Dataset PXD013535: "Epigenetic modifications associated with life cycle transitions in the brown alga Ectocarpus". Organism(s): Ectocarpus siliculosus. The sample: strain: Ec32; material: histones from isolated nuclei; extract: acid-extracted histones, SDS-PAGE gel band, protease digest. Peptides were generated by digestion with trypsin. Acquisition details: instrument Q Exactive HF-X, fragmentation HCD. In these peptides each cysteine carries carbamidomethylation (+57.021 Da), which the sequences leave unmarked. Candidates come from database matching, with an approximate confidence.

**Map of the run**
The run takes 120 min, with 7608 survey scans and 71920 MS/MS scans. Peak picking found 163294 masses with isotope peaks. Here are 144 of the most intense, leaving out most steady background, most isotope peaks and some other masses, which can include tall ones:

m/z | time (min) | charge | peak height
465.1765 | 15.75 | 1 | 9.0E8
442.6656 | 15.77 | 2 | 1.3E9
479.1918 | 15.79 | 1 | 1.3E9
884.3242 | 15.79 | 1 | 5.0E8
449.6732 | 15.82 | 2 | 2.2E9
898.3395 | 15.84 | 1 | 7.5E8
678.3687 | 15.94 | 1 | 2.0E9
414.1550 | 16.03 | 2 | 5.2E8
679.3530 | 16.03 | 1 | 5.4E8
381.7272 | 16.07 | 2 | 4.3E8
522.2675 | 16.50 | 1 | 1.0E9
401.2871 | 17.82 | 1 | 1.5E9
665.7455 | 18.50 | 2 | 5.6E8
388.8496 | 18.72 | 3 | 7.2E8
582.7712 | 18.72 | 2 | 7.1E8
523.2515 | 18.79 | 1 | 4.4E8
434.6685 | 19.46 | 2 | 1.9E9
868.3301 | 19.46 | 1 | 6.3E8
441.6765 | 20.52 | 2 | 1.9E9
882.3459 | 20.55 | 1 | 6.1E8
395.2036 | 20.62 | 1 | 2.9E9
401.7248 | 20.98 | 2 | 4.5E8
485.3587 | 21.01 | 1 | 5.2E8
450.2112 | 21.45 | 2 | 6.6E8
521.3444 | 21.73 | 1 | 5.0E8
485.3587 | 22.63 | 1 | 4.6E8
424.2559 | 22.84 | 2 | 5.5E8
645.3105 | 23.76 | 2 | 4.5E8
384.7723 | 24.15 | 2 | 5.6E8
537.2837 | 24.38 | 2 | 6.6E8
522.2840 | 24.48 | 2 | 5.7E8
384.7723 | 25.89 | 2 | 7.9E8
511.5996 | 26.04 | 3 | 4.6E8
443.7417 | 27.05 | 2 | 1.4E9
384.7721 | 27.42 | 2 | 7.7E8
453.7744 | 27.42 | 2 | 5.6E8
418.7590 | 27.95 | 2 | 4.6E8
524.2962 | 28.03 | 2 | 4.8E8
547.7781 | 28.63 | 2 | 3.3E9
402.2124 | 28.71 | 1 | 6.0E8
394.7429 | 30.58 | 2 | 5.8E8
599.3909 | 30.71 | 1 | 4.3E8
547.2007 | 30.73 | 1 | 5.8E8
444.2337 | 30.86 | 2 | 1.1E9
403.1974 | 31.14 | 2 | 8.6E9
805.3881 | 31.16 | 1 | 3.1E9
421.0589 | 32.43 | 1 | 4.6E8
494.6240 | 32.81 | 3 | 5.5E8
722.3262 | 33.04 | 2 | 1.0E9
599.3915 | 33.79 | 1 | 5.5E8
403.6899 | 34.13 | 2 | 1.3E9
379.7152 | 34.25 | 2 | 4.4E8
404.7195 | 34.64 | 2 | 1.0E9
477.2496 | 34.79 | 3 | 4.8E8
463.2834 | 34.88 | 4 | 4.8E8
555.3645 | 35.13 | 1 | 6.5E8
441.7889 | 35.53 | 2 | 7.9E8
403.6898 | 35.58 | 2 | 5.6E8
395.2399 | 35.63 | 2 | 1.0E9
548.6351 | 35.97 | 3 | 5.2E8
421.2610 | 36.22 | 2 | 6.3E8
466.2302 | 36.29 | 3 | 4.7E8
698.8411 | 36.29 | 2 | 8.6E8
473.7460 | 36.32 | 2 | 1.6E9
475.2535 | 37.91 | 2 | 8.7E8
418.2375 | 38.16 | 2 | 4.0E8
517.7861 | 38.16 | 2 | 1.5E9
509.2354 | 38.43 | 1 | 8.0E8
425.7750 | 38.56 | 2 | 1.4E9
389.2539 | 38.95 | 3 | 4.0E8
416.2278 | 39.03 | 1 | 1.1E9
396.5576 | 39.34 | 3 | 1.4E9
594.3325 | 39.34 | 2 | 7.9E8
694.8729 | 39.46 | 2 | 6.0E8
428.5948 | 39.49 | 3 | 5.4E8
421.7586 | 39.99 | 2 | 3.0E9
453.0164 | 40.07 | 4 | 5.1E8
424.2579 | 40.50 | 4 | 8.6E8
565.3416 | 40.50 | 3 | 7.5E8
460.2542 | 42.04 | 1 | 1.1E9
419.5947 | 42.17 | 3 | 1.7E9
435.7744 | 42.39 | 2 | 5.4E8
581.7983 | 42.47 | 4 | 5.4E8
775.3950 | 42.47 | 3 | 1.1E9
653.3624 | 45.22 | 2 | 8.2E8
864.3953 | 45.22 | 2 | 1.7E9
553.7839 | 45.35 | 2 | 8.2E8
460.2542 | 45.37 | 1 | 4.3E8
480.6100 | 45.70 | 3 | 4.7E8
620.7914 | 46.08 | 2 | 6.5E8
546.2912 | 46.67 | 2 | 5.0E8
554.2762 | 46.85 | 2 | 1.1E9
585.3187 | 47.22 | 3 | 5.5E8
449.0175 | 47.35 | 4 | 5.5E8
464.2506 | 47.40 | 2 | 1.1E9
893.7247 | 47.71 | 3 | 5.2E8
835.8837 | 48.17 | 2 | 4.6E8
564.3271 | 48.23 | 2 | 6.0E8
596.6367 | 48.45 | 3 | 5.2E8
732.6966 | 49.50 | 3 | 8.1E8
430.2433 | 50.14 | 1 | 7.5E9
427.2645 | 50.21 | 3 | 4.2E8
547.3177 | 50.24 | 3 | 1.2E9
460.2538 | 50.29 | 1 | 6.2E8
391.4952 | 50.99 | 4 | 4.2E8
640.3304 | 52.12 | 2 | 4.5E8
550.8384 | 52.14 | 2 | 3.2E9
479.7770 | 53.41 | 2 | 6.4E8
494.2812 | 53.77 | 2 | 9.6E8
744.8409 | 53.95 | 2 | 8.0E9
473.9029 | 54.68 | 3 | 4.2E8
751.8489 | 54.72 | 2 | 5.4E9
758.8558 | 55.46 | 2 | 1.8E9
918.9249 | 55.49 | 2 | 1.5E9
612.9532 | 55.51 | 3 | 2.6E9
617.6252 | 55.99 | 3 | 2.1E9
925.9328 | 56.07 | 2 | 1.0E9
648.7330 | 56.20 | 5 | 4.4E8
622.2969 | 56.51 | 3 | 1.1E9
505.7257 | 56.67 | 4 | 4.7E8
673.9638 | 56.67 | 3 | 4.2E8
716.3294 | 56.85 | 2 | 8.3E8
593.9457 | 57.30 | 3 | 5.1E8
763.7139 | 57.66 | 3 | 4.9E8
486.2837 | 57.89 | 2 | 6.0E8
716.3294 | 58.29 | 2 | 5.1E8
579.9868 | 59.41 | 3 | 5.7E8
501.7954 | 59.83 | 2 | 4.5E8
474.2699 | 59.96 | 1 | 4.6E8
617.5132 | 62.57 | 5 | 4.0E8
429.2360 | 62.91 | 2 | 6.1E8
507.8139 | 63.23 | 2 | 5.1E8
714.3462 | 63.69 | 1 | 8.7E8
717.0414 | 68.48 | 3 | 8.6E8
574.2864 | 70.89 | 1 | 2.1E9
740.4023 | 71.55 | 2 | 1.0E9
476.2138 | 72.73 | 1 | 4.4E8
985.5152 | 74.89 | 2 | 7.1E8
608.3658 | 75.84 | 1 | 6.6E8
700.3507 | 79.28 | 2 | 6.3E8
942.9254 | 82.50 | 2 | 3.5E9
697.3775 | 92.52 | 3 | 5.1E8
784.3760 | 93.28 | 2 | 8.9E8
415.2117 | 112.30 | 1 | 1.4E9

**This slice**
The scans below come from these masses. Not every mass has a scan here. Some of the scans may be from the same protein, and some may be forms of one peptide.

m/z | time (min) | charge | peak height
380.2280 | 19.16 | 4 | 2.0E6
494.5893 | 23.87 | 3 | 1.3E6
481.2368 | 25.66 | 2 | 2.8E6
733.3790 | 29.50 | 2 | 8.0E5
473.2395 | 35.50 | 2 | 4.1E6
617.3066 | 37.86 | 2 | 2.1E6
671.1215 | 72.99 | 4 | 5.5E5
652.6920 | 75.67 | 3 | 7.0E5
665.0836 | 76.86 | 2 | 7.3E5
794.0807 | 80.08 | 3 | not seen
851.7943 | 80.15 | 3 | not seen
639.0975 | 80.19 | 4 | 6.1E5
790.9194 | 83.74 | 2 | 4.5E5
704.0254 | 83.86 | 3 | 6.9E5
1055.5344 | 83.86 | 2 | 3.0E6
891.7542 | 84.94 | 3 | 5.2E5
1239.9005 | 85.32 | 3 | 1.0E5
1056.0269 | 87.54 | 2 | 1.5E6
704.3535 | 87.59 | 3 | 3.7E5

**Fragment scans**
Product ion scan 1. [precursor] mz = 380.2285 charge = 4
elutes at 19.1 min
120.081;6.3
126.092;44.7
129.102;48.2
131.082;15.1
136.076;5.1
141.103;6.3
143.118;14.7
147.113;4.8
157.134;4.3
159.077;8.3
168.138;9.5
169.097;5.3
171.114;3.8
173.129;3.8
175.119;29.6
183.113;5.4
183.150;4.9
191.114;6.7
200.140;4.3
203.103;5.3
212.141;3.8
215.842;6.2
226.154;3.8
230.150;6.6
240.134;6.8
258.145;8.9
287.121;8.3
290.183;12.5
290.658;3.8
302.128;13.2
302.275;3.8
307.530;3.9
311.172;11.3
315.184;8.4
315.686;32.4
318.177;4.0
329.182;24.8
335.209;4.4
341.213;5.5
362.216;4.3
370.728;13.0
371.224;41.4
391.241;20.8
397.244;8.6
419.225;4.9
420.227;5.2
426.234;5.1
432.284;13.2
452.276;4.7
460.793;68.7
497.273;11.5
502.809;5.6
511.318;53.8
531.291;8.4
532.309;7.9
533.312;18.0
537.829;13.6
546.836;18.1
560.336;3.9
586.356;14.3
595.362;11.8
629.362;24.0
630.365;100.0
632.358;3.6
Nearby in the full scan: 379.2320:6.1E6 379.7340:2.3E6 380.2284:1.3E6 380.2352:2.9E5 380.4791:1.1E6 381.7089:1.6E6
Putative IDs: no reliable match

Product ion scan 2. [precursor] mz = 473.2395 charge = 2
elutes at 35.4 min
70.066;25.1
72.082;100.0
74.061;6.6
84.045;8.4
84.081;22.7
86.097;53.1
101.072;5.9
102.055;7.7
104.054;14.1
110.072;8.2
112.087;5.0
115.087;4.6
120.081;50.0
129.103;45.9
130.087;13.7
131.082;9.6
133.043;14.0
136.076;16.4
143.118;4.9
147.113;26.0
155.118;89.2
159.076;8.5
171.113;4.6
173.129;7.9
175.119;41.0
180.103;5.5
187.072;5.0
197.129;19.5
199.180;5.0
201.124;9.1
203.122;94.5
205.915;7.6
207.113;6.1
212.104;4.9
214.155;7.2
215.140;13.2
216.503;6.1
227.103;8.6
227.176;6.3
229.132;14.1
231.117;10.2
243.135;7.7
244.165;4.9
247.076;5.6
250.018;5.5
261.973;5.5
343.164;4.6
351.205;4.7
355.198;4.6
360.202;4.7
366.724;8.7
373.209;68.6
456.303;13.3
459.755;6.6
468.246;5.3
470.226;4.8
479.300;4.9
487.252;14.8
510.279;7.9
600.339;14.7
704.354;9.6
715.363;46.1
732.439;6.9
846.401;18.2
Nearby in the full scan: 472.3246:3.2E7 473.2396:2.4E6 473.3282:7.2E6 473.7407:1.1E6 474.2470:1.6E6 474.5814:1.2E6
Putative IDs:
1) VMDINPEK (99%)
Peaks accounted for: imm V 72.082, a2+ 203.122, y3+ 373.209, imm L/I 86.097, y6+ 715.363, y1-H2O+ 129.103, y1+ 147.113, imm P 70.066, imm K-NH3 84.081, y7+ 846.401, y4+ 487.252, y5+ 600.339, imm M 104.054, y1-NH3+ 130.087, b2+ 231.117, int(PE) 227.103, imm E-H2O 84.045, imm E 102.055, int(MD) 247.076, int(NP) 212.104, y4-NH3+ 470.226, int(DIN) 343.164, y3-H2O+ 355.198

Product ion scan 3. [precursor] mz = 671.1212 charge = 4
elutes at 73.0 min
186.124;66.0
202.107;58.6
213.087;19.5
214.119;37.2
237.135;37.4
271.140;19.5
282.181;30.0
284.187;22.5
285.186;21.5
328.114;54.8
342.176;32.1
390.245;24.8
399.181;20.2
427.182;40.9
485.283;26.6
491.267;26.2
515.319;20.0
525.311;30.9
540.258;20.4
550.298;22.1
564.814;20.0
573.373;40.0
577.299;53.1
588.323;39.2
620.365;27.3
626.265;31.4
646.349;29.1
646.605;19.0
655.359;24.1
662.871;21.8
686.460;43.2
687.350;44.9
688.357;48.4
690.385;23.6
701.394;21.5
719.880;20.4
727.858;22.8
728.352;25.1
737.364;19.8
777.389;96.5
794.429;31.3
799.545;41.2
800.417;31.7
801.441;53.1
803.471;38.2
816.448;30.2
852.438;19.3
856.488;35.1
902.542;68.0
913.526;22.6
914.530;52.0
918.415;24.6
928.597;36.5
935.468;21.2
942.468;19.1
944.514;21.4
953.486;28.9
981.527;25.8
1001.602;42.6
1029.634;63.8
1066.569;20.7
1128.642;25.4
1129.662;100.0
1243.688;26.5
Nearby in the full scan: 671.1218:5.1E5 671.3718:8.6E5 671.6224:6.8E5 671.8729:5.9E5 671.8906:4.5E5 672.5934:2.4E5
Putative IDs:
1) VHQRVPTYLGSAEDVTELINALKK (99%)
Peaks accounted for: b14++ 777.389, y9+ 1029.634, b7-NH3+ 801.441, y6+ 686.460, y7+ 799.545, y5+ 573.373, b2+ 237.135, y8+ 928.597, y15++ 794.429, b12-H2O++ 646.349, b5+ 620.365, b8++ 491.267, b8+ 981.527, b12++ 655.359, b13++ 719.880, y9++ 515.319

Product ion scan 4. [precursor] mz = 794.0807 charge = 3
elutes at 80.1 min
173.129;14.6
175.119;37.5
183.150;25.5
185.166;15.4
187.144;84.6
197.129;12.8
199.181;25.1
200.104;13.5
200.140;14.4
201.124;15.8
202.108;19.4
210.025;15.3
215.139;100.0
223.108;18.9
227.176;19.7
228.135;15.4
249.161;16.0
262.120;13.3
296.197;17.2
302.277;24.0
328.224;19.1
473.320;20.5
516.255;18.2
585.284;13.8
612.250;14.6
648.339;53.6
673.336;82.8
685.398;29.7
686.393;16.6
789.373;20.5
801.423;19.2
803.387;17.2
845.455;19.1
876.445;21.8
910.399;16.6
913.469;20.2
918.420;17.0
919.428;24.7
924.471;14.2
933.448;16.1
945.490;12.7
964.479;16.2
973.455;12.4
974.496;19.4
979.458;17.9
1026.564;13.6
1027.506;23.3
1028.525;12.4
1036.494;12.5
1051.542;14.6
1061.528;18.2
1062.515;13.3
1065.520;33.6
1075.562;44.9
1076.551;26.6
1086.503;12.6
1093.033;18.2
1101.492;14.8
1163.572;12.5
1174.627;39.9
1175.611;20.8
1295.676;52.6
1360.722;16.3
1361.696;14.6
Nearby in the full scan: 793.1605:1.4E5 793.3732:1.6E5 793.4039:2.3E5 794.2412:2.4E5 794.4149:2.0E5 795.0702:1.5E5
Putative IDs:
1) TLLYGGIFGYPGDINNPN[Deamidated]GKLR (85%)
Peaks accounted for: b2+ 215.139, a2+ 187.144, y12++ 648.339, y12+ 1295.676, y1+ 175.119, y6+ 685.398, y4+ 473.320, b3+ 328.224, int(GGI) 228.135, y3-NH3++ 200.140, y9+ 1026.564, b2-H2O+ 197.129, y18++ 945.490

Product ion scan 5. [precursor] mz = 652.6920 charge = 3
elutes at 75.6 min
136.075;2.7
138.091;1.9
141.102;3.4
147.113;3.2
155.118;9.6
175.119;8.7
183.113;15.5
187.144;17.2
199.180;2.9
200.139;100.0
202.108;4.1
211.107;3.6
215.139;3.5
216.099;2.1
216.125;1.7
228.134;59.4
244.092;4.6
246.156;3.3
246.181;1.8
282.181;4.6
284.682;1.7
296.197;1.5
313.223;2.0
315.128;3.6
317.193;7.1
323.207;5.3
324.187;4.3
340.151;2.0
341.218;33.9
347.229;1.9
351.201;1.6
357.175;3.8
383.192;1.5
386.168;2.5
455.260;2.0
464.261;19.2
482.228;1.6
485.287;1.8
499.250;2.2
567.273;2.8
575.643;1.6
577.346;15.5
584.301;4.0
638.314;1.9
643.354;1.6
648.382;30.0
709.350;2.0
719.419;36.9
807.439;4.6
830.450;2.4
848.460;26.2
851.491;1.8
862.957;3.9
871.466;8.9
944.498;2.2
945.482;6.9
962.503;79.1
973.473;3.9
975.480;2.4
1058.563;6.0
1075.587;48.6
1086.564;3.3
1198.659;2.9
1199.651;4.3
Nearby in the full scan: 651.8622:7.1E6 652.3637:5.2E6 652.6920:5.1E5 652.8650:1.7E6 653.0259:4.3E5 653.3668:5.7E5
Putative IDs: none found
Seems to contain ions of: NLLNEAAIFAAR (2+), giving y1+ 175.119, b2+ 228.134, y2+ 246.156, y3+ 317.193, b3+ 341.218, b4+ 455.260, y4+ 464.261, y5+ 577.346, b5+ 584.301, y6+ 648.382, y7+ 719.419, y8+ 848.460, y9+ 962.503, y10+ 1075.587

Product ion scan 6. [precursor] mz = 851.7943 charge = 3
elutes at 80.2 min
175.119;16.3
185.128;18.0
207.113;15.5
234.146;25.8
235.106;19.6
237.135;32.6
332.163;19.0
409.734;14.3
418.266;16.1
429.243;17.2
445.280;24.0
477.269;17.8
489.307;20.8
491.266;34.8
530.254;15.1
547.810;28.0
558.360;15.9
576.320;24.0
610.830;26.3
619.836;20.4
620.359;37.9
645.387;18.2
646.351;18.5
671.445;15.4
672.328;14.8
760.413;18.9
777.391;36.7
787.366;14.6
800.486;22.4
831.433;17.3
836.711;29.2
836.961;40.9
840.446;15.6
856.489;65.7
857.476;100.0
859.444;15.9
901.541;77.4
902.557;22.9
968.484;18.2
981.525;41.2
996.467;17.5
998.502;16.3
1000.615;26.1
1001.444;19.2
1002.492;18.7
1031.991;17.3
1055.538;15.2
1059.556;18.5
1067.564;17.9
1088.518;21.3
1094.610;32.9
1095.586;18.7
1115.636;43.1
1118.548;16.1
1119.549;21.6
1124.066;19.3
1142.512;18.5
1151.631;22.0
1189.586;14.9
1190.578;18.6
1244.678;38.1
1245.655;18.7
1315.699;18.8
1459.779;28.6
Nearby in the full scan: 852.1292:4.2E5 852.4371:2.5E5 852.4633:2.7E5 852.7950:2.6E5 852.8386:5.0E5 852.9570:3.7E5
Relative to scan 3, this peptide measures about 128.09 Da lighter. The peaks in common include scan 3's b2+, b5+, b8+, b8++ and b14++. Shifted by that mass: scan 3's y5+ to 445.280 (y4+ here), y6+ to 558.360 (y5+ here), y7+ to 671.445 (y6+ here), y8+ to 800.486 (y7+ here), y9+ to 901.541 (y8+ here).
Putative IDs:
1) VHQRVPTYLGSAEDVTELINALK (99%)
Peaks accounted for: y8+ 901.541, y10+ 1115.636, b8+ 981.525, y11+ 1244.678, b5+ 620.359, b14++ 777.391, b8++ 491.266, b9+ 1094.610, b2+ 237.135, y14+ 1459.779, b9++ 547.810, b11-H2O++ 610.830, y9+ 1000.615, b10++ 576.320, y4+ 445.280, y7+ 800.486, b10+ 1151.631, b11++ 619.836, y12+ 1315.699, b12-H2O++ 646.351, int(AL) 185.128, b18++ 998.502, y5+ 558.360, y16-H2O++ 859.444, y6+ 671.445, b7++ 409.734

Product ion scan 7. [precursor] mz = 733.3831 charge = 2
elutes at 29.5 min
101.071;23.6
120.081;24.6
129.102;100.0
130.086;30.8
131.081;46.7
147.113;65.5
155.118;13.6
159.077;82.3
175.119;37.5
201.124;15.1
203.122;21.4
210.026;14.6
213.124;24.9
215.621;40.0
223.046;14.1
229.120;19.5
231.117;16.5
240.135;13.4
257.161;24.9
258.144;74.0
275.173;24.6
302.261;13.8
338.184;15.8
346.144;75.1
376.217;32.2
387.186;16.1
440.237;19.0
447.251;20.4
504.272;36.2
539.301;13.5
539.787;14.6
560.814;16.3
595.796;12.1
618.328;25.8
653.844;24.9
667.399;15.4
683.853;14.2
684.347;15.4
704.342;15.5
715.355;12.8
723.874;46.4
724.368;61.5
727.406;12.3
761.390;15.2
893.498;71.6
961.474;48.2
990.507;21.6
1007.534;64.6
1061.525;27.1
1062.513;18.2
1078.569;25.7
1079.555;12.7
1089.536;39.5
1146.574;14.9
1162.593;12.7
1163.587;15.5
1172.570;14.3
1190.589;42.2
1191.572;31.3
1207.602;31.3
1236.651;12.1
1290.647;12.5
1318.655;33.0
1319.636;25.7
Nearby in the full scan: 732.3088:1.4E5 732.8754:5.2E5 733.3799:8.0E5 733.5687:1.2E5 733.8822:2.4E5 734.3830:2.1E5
Relative to scan 2, the neutral mass is about 520.29 Da heavier. Shared peaks include scan 2's b2+. Moved by the same mass: that scan's y1+ to 667.399 (y5+ here), y3+ to 893.498 (y7+ here), y4+ to 1007.534 (y8+ here).
Putative IDs:
1) VMDINPEKVHQR (99%)
Peaks accounted for: b3+ 346.144, y7+ 893.498, y8+ 1007.534, y1+ 175.119, y8++ 504.272, y10++ 618.328, imm Q 101.071, y8-NH3+ 990.507, a2+ 203.122, y7++ 447.251, y3+ 440.237, b2+ 231.117, y9++ 560.814, b10+ 1163.587, y5+ 667.399, y11++ 683.853, y4+ 539.301

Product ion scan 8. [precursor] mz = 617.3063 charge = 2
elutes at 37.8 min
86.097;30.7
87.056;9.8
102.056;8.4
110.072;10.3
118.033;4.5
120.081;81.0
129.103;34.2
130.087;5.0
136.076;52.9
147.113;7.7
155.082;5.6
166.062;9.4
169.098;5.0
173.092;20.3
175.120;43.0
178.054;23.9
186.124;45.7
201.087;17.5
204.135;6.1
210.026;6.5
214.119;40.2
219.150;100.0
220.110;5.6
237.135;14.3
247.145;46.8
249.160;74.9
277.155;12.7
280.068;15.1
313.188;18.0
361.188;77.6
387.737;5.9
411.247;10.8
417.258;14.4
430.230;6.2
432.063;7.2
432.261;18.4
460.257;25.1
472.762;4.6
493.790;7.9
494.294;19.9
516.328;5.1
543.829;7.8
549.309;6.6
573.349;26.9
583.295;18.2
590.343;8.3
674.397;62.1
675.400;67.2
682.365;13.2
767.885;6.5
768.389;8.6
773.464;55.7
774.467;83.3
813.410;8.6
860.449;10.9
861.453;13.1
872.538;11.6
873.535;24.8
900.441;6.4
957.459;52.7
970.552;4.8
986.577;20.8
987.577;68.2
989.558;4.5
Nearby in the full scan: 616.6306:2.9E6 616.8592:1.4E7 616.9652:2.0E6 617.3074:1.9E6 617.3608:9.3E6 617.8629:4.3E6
Putative IDs:
1) YIGSMVGDVHR (99%)
Peaks accounted for: a2+ 249.160, imm Y 136.076, y9+ 957.459, y1+ 175.120, imm L/I 86.097, y5+ 583.295, y6+ 682.365, b2+ 277.155, y3+ 411.247, imm H 110.072, y7+ 813.410, y8+ 900.441
Another precursor seems to contribute: FVNVVTGVGGKR (2+), giving b2+ 247.145, b3+ 361.188, y4+ 417.258, b4+ 460.257, y5+ 516.328, y6+ 573.349, y7+ 674.397, y8+ 773.464, y9+ 872.538, y10+ 986.577

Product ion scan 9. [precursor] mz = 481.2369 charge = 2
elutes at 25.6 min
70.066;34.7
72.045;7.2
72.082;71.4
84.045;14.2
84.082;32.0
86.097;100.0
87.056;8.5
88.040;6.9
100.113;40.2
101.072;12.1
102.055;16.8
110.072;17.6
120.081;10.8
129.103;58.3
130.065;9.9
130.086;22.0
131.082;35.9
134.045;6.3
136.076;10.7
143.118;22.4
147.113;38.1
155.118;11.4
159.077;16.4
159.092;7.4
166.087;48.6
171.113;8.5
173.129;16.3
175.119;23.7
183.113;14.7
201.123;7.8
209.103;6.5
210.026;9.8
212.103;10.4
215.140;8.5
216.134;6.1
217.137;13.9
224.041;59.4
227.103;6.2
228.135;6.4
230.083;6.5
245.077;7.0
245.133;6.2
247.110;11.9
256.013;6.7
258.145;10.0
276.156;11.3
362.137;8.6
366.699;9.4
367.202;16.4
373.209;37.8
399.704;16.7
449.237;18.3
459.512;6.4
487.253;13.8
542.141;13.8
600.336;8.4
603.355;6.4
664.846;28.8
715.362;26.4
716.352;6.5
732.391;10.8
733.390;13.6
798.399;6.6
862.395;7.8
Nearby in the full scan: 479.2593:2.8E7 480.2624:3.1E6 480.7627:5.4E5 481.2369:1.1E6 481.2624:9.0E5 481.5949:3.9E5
Against scan 2, the neutral mass is about 15.99 Da heavier. The peaks in common include that scan's y1+, y3+, y4+, y5+ and y6+. Moved by the same mass: scan 2's b2+ to 247.110, y7+ to 862.395.
Putative IDs:
1) VM[Oxidation]DINPEK (99%)
Peaks accounted for: imm L/I 86.097, imm V 72.082, y1-H2O+ 129.103, y1+ 147.113, y3+ 373.209, imm P 70.066, imm K-NH3 84.082, y6+ 715.362, y1-NH3+ 130.086, precursor-CH4SO++ 449.237, imm E 102.055, b2-CH4SO+ 183.113, imm E-H2O 84.045, y4+ 487.253, b2+ 247.110, y2+ 276.156, y2-H2O+ 258.145, b3+ 362.137, imm N 87.056, y5+ 600.336, y7+ 862.395, imm D 88.040, y7-CH4SO+ 798.399

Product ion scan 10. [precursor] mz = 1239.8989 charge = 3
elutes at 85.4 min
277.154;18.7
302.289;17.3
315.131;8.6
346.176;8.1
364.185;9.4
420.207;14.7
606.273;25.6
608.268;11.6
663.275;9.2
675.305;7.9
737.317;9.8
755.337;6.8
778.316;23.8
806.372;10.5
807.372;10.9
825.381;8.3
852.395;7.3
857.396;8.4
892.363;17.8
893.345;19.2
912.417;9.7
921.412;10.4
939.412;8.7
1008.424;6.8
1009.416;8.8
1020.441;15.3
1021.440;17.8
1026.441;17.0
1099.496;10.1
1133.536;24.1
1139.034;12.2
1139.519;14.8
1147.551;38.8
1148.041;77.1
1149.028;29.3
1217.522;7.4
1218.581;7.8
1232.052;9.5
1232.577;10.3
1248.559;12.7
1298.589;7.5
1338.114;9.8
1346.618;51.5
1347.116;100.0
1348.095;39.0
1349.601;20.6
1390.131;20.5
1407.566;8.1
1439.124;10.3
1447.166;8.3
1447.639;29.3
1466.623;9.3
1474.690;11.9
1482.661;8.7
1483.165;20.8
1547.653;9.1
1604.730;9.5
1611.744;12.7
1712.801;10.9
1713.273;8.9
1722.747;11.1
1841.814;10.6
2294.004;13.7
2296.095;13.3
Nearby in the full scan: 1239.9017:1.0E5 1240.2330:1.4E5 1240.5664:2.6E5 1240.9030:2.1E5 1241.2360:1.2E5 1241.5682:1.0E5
Putative IDs:
1) IYSFNEANSPDWPENLQTYVTDLKNGDGESGEK (99%)
Peaks accounted for: y24++ isotope 1347.116, y24++ 1346.618, y21++ 1147.551, y6+ 606.273, y11+ 1133.536, y8+ 778.316, y27++ isotope 1483.165, y13+ 1349.601, y25++ 1390.131, b2+ 277.154, y9+ 892.363, y10+ isotope 1021.440, b9+ 1026.441, y10+ 1020.441, y4+ 420.207, y12+ 1248.559, y15+ 1611.744, y21-NH3++ 1139.034, b5-NH3+ 608.268, b7-H2O+ 807.372, y16+ 1712.801, y15++ 806.372, b8-H2O+ 921.412, b6-NH3+ 737.317, y24-NH3++ 1338.114, y17-NH3++ 912.417, y22-NH3++ 1232.052, b3+ 364.185, b31-NH3++ 1713.273, b9-NH3+ 1009.416, y27++ 1482.661, b8+ 939.412, int(NEA) 315.131, y26++ 1447.166, b7+ 825.381, b3-H2O+ 346.176, b12-NH3+ 1407.566, y13++ 675.305, b9-H2O+ 1008.424

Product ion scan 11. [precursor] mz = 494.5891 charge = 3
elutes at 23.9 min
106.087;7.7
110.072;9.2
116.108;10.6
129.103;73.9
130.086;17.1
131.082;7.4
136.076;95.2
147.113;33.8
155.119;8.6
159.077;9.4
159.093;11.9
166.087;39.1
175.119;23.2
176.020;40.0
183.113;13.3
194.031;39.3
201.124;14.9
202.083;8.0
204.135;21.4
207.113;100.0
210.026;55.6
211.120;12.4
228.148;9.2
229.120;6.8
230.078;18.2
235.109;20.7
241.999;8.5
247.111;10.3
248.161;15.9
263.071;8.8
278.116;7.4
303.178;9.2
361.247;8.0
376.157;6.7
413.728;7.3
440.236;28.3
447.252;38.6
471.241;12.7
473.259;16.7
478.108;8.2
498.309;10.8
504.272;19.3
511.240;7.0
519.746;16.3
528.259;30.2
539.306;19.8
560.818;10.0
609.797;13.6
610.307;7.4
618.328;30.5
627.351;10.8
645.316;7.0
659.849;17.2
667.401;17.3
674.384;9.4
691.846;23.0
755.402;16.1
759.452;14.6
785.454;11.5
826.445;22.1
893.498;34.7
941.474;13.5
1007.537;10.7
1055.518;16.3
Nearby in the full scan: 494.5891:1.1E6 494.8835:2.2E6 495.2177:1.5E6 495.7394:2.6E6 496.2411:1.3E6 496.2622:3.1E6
Compared with scan 7, this peptide measures about 15.99 Da heavier. Recurring here: that scan's y4+, y5+, y7+, y7++, y8+, y8++, y9++ and y10++. Moved by the same mass, divided by the ion's charge: scan 7's b2+ to 247.111, y11++ to 691.846.
Putative IDs:
1) VM[Oxidation]DINPEKVHQR (99%)
Peaks accounted for: y7++ 447.252, y7+ 893.498, y10++ 618.328, y3+ 440.236, y1+ 175.119, y11++ 691.846, y4+ 539.306, y8++ 504.272, y5+ 667.401, y11-CH4SO++ 659.849, precursor-CH4SO+++ 473.259, b2-CH4SO+ 183.113, y8+ 1007.537, b2+ 247.111, y9++ 560.818, imm H 110.072, y2+ 303.178, b11-H2O++ 645.316, int(M[Oxidation]DI) 376.157

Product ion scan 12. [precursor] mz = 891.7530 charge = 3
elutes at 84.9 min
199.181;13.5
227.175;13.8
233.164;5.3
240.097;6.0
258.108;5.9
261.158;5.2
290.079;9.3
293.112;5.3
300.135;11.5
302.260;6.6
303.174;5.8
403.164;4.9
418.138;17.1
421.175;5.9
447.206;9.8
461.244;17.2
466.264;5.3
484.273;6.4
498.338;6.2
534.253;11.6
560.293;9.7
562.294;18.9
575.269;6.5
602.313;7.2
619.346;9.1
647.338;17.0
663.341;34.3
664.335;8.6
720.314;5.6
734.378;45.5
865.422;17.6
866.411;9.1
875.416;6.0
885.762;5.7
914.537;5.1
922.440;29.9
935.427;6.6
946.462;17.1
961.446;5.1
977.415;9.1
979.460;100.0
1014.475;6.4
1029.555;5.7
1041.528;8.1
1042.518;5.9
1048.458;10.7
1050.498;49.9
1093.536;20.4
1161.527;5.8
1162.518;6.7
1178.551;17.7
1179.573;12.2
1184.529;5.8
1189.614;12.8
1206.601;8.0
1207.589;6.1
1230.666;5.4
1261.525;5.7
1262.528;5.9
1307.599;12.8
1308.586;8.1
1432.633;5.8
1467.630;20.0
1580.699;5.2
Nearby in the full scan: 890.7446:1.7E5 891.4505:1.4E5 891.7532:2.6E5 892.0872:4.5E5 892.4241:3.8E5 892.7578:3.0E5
Putative IDs:
1) LLYEGAPMAFICEQAGGMATTGTQR (99%)
Peaks accounted for: y10+ 979.460, y11+ 1050.498, y7+ 734.378, y6+ 663.341, y9+ 922.440, b10+ 1093.536, y14+ 1467.630, y5+ 562.294, y12+ 1178.551, y8+ 865.422, y4+ 461.244, int(CEQ) 418.138, b9+ 946.462, b6+ 647.338, b2+ 227.175, a2+ 199.181, y13+ 1307.599, int(APM) 300.135, int(PMAF) 447.206, int(CE) 290.079, a6+ 619.346, int(EQ-H2O) 240.097, int(EQ) 258.108, y12-NH3+ 1161.527, y2+ 303.174, int(PMAFIC) 720.314, int(FI-CO) 233.164, int(YE) 293.112, int(FI) 261.158, y15+ 1580.699, y10-H2O+ 961.446, int(ICE) 403.164

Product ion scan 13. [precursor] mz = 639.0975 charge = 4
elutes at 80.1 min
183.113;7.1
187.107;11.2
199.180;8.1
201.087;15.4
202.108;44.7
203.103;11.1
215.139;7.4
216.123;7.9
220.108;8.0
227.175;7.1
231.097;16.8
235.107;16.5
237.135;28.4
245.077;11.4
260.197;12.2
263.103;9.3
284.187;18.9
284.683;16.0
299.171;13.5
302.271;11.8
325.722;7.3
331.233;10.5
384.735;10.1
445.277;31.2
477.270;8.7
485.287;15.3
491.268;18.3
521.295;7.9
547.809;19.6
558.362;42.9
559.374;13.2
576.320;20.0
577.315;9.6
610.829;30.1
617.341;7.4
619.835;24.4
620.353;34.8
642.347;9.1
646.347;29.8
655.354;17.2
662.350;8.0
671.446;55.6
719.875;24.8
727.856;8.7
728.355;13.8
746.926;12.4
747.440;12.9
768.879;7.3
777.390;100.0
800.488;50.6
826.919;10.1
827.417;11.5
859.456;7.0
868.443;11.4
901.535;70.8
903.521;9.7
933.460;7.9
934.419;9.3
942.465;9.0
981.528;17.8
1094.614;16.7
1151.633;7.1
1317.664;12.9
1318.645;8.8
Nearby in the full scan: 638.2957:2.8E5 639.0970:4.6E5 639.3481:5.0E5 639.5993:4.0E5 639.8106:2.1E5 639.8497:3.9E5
Same neutral mass as scan 6, in a different charge state and at about the same time. The peaks in common include scan 6's b10++, b11++, b14++, y4+, y5+, y6+, y7+ and y8+.
Putative IDs:
1) VHQRVPTYLGSAEDVTELINALK (99%)
Peaks accounted for: b14++ 777.390, y8+ 901.535, y6+ 671.446, y7+ 800.488, y5+ 558.362, y4+ 445.277, b11-H2O++ 610.829, b12-H2O++ 646.347, b2+ 237.135, b13++ 719.875, b11++ 619.835, b10++ 576.320, b9++ 547.809, b8++ 491.268, b8+ 981.528, b12++ 655.354, int(TE) 231.097, b9+ 1094.614, int(AE) 201.087, int(INA) 299.171, y2+ 260.197, b15++ isotope 827.417, int(ED) 245.077, int(TE-CO) 203.103, y3+ 331.233, b15++ 826.919, int(LI-CO) 199.180, b4+ 521.295, b17-NH3++ 933.460, b14-NH3++ 768.879, b10+ 1151.633, int(LI) 227.175, y16-H2O++ 859.456

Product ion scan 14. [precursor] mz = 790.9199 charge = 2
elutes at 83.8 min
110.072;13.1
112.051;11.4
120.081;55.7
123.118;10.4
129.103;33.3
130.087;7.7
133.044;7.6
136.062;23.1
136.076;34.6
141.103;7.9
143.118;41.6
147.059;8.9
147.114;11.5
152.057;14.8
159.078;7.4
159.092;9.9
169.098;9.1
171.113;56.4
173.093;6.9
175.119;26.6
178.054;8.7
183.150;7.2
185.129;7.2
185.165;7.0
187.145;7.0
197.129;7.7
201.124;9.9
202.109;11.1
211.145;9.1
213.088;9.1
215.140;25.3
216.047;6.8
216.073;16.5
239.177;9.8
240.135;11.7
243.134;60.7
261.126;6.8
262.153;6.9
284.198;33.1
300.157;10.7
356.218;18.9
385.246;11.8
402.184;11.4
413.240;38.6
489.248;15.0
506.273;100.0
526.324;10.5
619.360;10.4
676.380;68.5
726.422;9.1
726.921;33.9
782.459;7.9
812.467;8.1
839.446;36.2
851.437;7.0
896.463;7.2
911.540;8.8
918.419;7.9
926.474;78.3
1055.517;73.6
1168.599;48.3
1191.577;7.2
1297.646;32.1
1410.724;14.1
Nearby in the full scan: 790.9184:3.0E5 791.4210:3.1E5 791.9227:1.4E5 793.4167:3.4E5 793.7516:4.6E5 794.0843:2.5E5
Putative IDs:
1) AVLELESYGLPFSR (99%)
Peaks accounted for: y4+ 506.273, y8+ 926.474, y9+ 1055.517, y6+ 676.380, int(LE) 243.134, b2+ 171.113, imm F 120.081, y10+ 1168.599, a2+ 143.118, b4+ 413.240, y7+ 839.446, imm Y 136.076, b3+ 284.198, y11+ 1297.646, y1+ 175.119, int(LE-CO) 215.140, int(LEL) 356.218, y4-NH3+ 489.248, y12+ 1410.724, a4+ 385.246, b5+ 526.324, y5+ 619.360, int(LP) 211.145, int(LP-CO) 183.150, y2+ 262.153

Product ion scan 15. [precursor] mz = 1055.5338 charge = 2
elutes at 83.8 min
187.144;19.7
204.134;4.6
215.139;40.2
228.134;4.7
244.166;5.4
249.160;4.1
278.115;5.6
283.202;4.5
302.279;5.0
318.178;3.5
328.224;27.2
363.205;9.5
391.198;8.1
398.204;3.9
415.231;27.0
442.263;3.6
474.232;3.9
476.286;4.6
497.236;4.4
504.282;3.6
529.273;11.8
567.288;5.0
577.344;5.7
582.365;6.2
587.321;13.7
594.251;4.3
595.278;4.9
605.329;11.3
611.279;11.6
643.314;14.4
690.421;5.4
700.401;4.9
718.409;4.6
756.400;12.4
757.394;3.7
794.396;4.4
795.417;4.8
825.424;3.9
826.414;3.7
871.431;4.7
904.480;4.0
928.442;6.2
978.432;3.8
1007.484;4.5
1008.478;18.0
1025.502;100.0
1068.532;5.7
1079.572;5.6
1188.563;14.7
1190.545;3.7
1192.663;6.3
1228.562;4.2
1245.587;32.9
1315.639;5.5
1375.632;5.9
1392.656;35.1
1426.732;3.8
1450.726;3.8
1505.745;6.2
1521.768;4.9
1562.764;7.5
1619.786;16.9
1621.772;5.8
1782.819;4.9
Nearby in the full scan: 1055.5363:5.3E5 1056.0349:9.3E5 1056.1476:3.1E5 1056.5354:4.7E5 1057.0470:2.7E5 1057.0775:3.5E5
Compared with scan 4, this peptide measures about 270.17 Da lighter. The peaks in common include scan 4's b2+ and b3+. Moved by the same mass: scan 4's y6+ to 415.231 (y4+ here), y9+ to 756.400 (y7+ here), y12+ to 1025.502 (y10+ here).
Putative IDs:
1) TLLYGGIFGYPGDINNPNGK (99%)
Peaks accounted for: y10+ 1025.502, b2+ 215.139, y13+ 1392.656, y12+ 1245.587, b3+ 328.224, y4+ 415.231, a2+ 187.144, y10-NH3+ 1008.478, y16+ 1619.786, y11+ 1188.563, y6+ 643.314, b6-H2O+ 587.321, y7+ 756.400, y5+ 529.273, int(PGDINN) 611.279, b6+ 605.329, int(LYGG) 391.198, y15+ 1562.764, y14+ 1505.745, y9+ 928.442, y13-NH3+ 1375.632, int(YGG) 278.115, a7+ 690.421, b7-H2O+ 700.401, y8+ 871.431, int(IN) 228.134, y2+ 204.134, b7+ 718.409, y10-H2O+ 1007.484, int(PGDIN) 497.236, y12-NH3+ 1228.562, y4-NH3+ 398.204, y3+ 318.178

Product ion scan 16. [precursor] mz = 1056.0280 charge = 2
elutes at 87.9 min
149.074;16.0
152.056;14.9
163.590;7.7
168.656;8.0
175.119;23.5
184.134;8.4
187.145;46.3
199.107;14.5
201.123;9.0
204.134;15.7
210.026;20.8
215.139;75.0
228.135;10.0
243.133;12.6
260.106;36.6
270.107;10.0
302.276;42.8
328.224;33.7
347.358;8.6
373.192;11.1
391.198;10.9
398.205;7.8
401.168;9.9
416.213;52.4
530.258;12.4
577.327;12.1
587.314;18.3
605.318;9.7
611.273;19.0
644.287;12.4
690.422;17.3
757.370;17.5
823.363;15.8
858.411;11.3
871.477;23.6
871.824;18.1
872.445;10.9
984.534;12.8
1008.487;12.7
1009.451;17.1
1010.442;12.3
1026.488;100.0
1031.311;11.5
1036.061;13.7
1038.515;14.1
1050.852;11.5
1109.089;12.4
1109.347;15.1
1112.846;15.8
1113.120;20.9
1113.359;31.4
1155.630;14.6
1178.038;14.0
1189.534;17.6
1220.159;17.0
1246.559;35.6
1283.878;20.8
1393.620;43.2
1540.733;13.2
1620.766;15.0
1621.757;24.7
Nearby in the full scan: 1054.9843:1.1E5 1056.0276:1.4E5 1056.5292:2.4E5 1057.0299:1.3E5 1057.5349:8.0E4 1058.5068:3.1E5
Compared with scan 15, the neutral mass is about 0.99 Da heavier. Recurring here: scan 15's b2+, b3+, b6+ and y2+. Moved by the same mass: that scan's y4+ to 416.213, y5+ to 530.258, y6+ to 644.287, y7+ to 757.370, y10+ to 1026.488.
Putative IDs:
1) TLLYGGIFGYPGDINNPN[Deamidated]GK (98%)
Peaks accounted for: y10+ 1026.488, b2+ 215.139, y4+ 416.213, a2+ 187.145, y13+ 1393.620, y12+ 1246.559, b3+ 328.224, y16+ isotope 1621.757, int(PGDINN) 611.273, b6-H2O+ 587.314, y11+ 1189.534, y7+ 757.370, y10-NH3+ 1009.451, y2+ 204.134, y16+ 1620.766, y10-H2O+ 1008.487, y5+ 530.258, y6+ 644.287, int(LYGG) 391.198, int(IN) 228.135, int(PGD) 270.107, b6+ 605.318, y4-H2O+ 398.205

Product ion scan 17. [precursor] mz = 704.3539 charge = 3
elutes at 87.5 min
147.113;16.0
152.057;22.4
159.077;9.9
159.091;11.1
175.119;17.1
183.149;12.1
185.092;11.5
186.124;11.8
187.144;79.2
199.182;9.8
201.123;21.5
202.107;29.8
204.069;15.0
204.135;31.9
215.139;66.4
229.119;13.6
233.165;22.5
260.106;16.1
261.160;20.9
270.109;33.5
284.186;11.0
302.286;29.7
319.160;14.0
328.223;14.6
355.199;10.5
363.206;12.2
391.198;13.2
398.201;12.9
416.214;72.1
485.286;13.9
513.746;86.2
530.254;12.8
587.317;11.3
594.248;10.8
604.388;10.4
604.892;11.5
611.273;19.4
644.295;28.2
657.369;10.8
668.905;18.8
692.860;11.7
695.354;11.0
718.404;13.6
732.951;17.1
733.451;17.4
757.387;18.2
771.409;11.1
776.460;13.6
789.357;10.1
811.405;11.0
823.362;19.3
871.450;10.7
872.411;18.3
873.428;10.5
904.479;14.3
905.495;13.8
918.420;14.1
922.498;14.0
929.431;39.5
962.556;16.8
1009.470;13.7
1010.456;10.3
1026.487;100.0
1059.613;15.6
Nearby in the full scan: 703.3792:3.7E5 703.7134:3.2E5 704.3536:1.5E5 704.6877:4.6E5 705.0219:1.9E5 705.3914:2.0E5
The same neutral mass as scan 16, in a different charge state and at about the same time. The peaks in common include that scan's b2+, b3+, y2+, y4+, y5+, y6+, y7+ and y10+.
Putative IDs:
1) TLLYGGIFGYPGDINNPN[Deamidated]GK (99%)
Peaks accounted for: y10+ 1026.487, y10++ 513.746, a2+ 187.144, y4+ 416.214, b2+ 215.139, y9+ 929.431, int(PGD) 270.109, y2+ 204.135, y6+ 644.295, int(IF-CO) 233.165, int(DI-CO) 201.123, int(IF) 261.160, int(PGDINN) 611.273, y8+ 872.411, y7+ 757.387, y1+ 147.113, b3+ 328.223, b9-H2O+ 904.479, y3+ 319.160, b9+ 922.498, y10-NH3+ 1009.470, int(DI) 229.119, b7+ 718.404, int(LYGG) 391.198, y4-H2O+ 398.201, y5+ 530.254, y2-H2O+ 186.124, b6-H2O+ 587.317

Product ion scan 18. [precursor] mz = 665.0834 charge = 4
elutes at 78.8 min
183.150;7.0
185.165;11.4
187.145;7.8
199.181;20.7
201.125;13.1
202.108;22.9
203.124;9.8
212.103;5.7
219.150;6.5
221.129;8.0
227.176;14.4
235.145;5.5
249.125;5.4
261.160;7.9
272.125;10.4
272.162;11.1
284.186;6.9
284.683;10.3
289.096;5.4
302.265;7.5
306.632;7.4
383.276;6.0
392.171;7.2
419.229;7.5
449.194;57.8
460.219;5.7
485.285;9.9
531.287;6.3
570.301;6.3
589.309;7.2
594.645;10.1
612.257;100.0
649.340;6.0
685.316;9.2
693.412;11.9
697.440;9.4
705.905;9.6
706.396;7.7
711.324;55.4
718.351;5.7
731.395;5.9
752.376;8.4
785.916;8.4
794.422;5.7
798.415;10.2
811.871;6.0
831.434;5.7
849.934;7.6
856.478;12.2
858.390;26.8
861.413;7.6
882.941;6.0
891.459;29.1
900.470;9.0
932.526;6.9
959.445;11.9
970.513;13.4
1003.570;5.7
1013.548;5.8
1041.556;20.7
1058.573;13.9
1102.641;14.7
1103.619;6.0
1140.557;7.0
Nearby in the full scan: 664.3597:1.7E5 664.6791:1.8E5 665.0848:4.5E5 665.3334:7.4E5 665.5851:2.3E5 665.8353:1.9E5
Putative IDs: unidentified

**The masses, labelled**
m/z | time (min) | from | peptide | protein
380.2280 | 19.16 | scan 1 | not assigned | -
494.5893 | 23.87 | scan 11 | VM[Oxidation]DINPEKVHQR | FBP
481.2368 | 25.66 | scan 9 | VM[Oxidation]DINPEK | FBP
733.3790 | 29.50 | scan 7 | VMDINPEKVHQR | FBP
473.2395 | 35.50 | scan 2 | VMDINPEK | FBP
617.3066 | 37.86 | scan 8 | YIGSMVGDVHR | FBP
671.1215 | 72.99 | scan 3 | VHQRVPTYLGSAEDVTELINALKK | FBP
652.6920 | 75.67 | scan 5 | not assigned | -
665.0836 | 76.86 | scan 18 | not assigned | -
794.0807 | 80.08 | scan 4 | TLLYGGIFGYPGDINNPN[Deamidated]GKLR | FBP
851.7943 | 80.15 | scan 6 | VHQRVPTYLGSAEDVTELINALK | FBP
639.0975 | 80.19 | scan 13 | VHQRVPTYLGSAEDVTELINALK | FBP
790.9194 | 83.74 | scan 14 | AVLELESYGLPFSR | SDH1
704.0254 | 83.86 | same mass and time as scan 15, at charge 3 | TLLYGGIFGYPGDINNPNGK | FBP
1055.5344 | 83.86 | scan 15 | TLLYGGIFGYPGDINNPNGK | FBP
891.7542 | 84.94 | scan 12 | LLYEGAPMAFICEQAGGMATTGTQR | FBP
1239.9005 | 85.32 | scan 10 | IYSFNEANSPDWPENLQTYVTDLKNGDGESGEK | FBP
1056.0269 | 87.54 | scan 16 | TLLYGGIFGYPGDINNPN[Deamidated]GK | FBP
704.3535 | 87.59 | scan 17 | TLLYGGIFGYPGDINNPN[Deamidated]GK | FBP

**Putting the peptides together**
- Scans 2, 3, 4, 6, 7, 8, 9, 10, 11, 12, 13, 15, 16 and 17: 9 peptides of fructose-bisphosphatase (FBP, D8LLS2). These scans cover residues 276-308 and 313-402 of its 406 residues.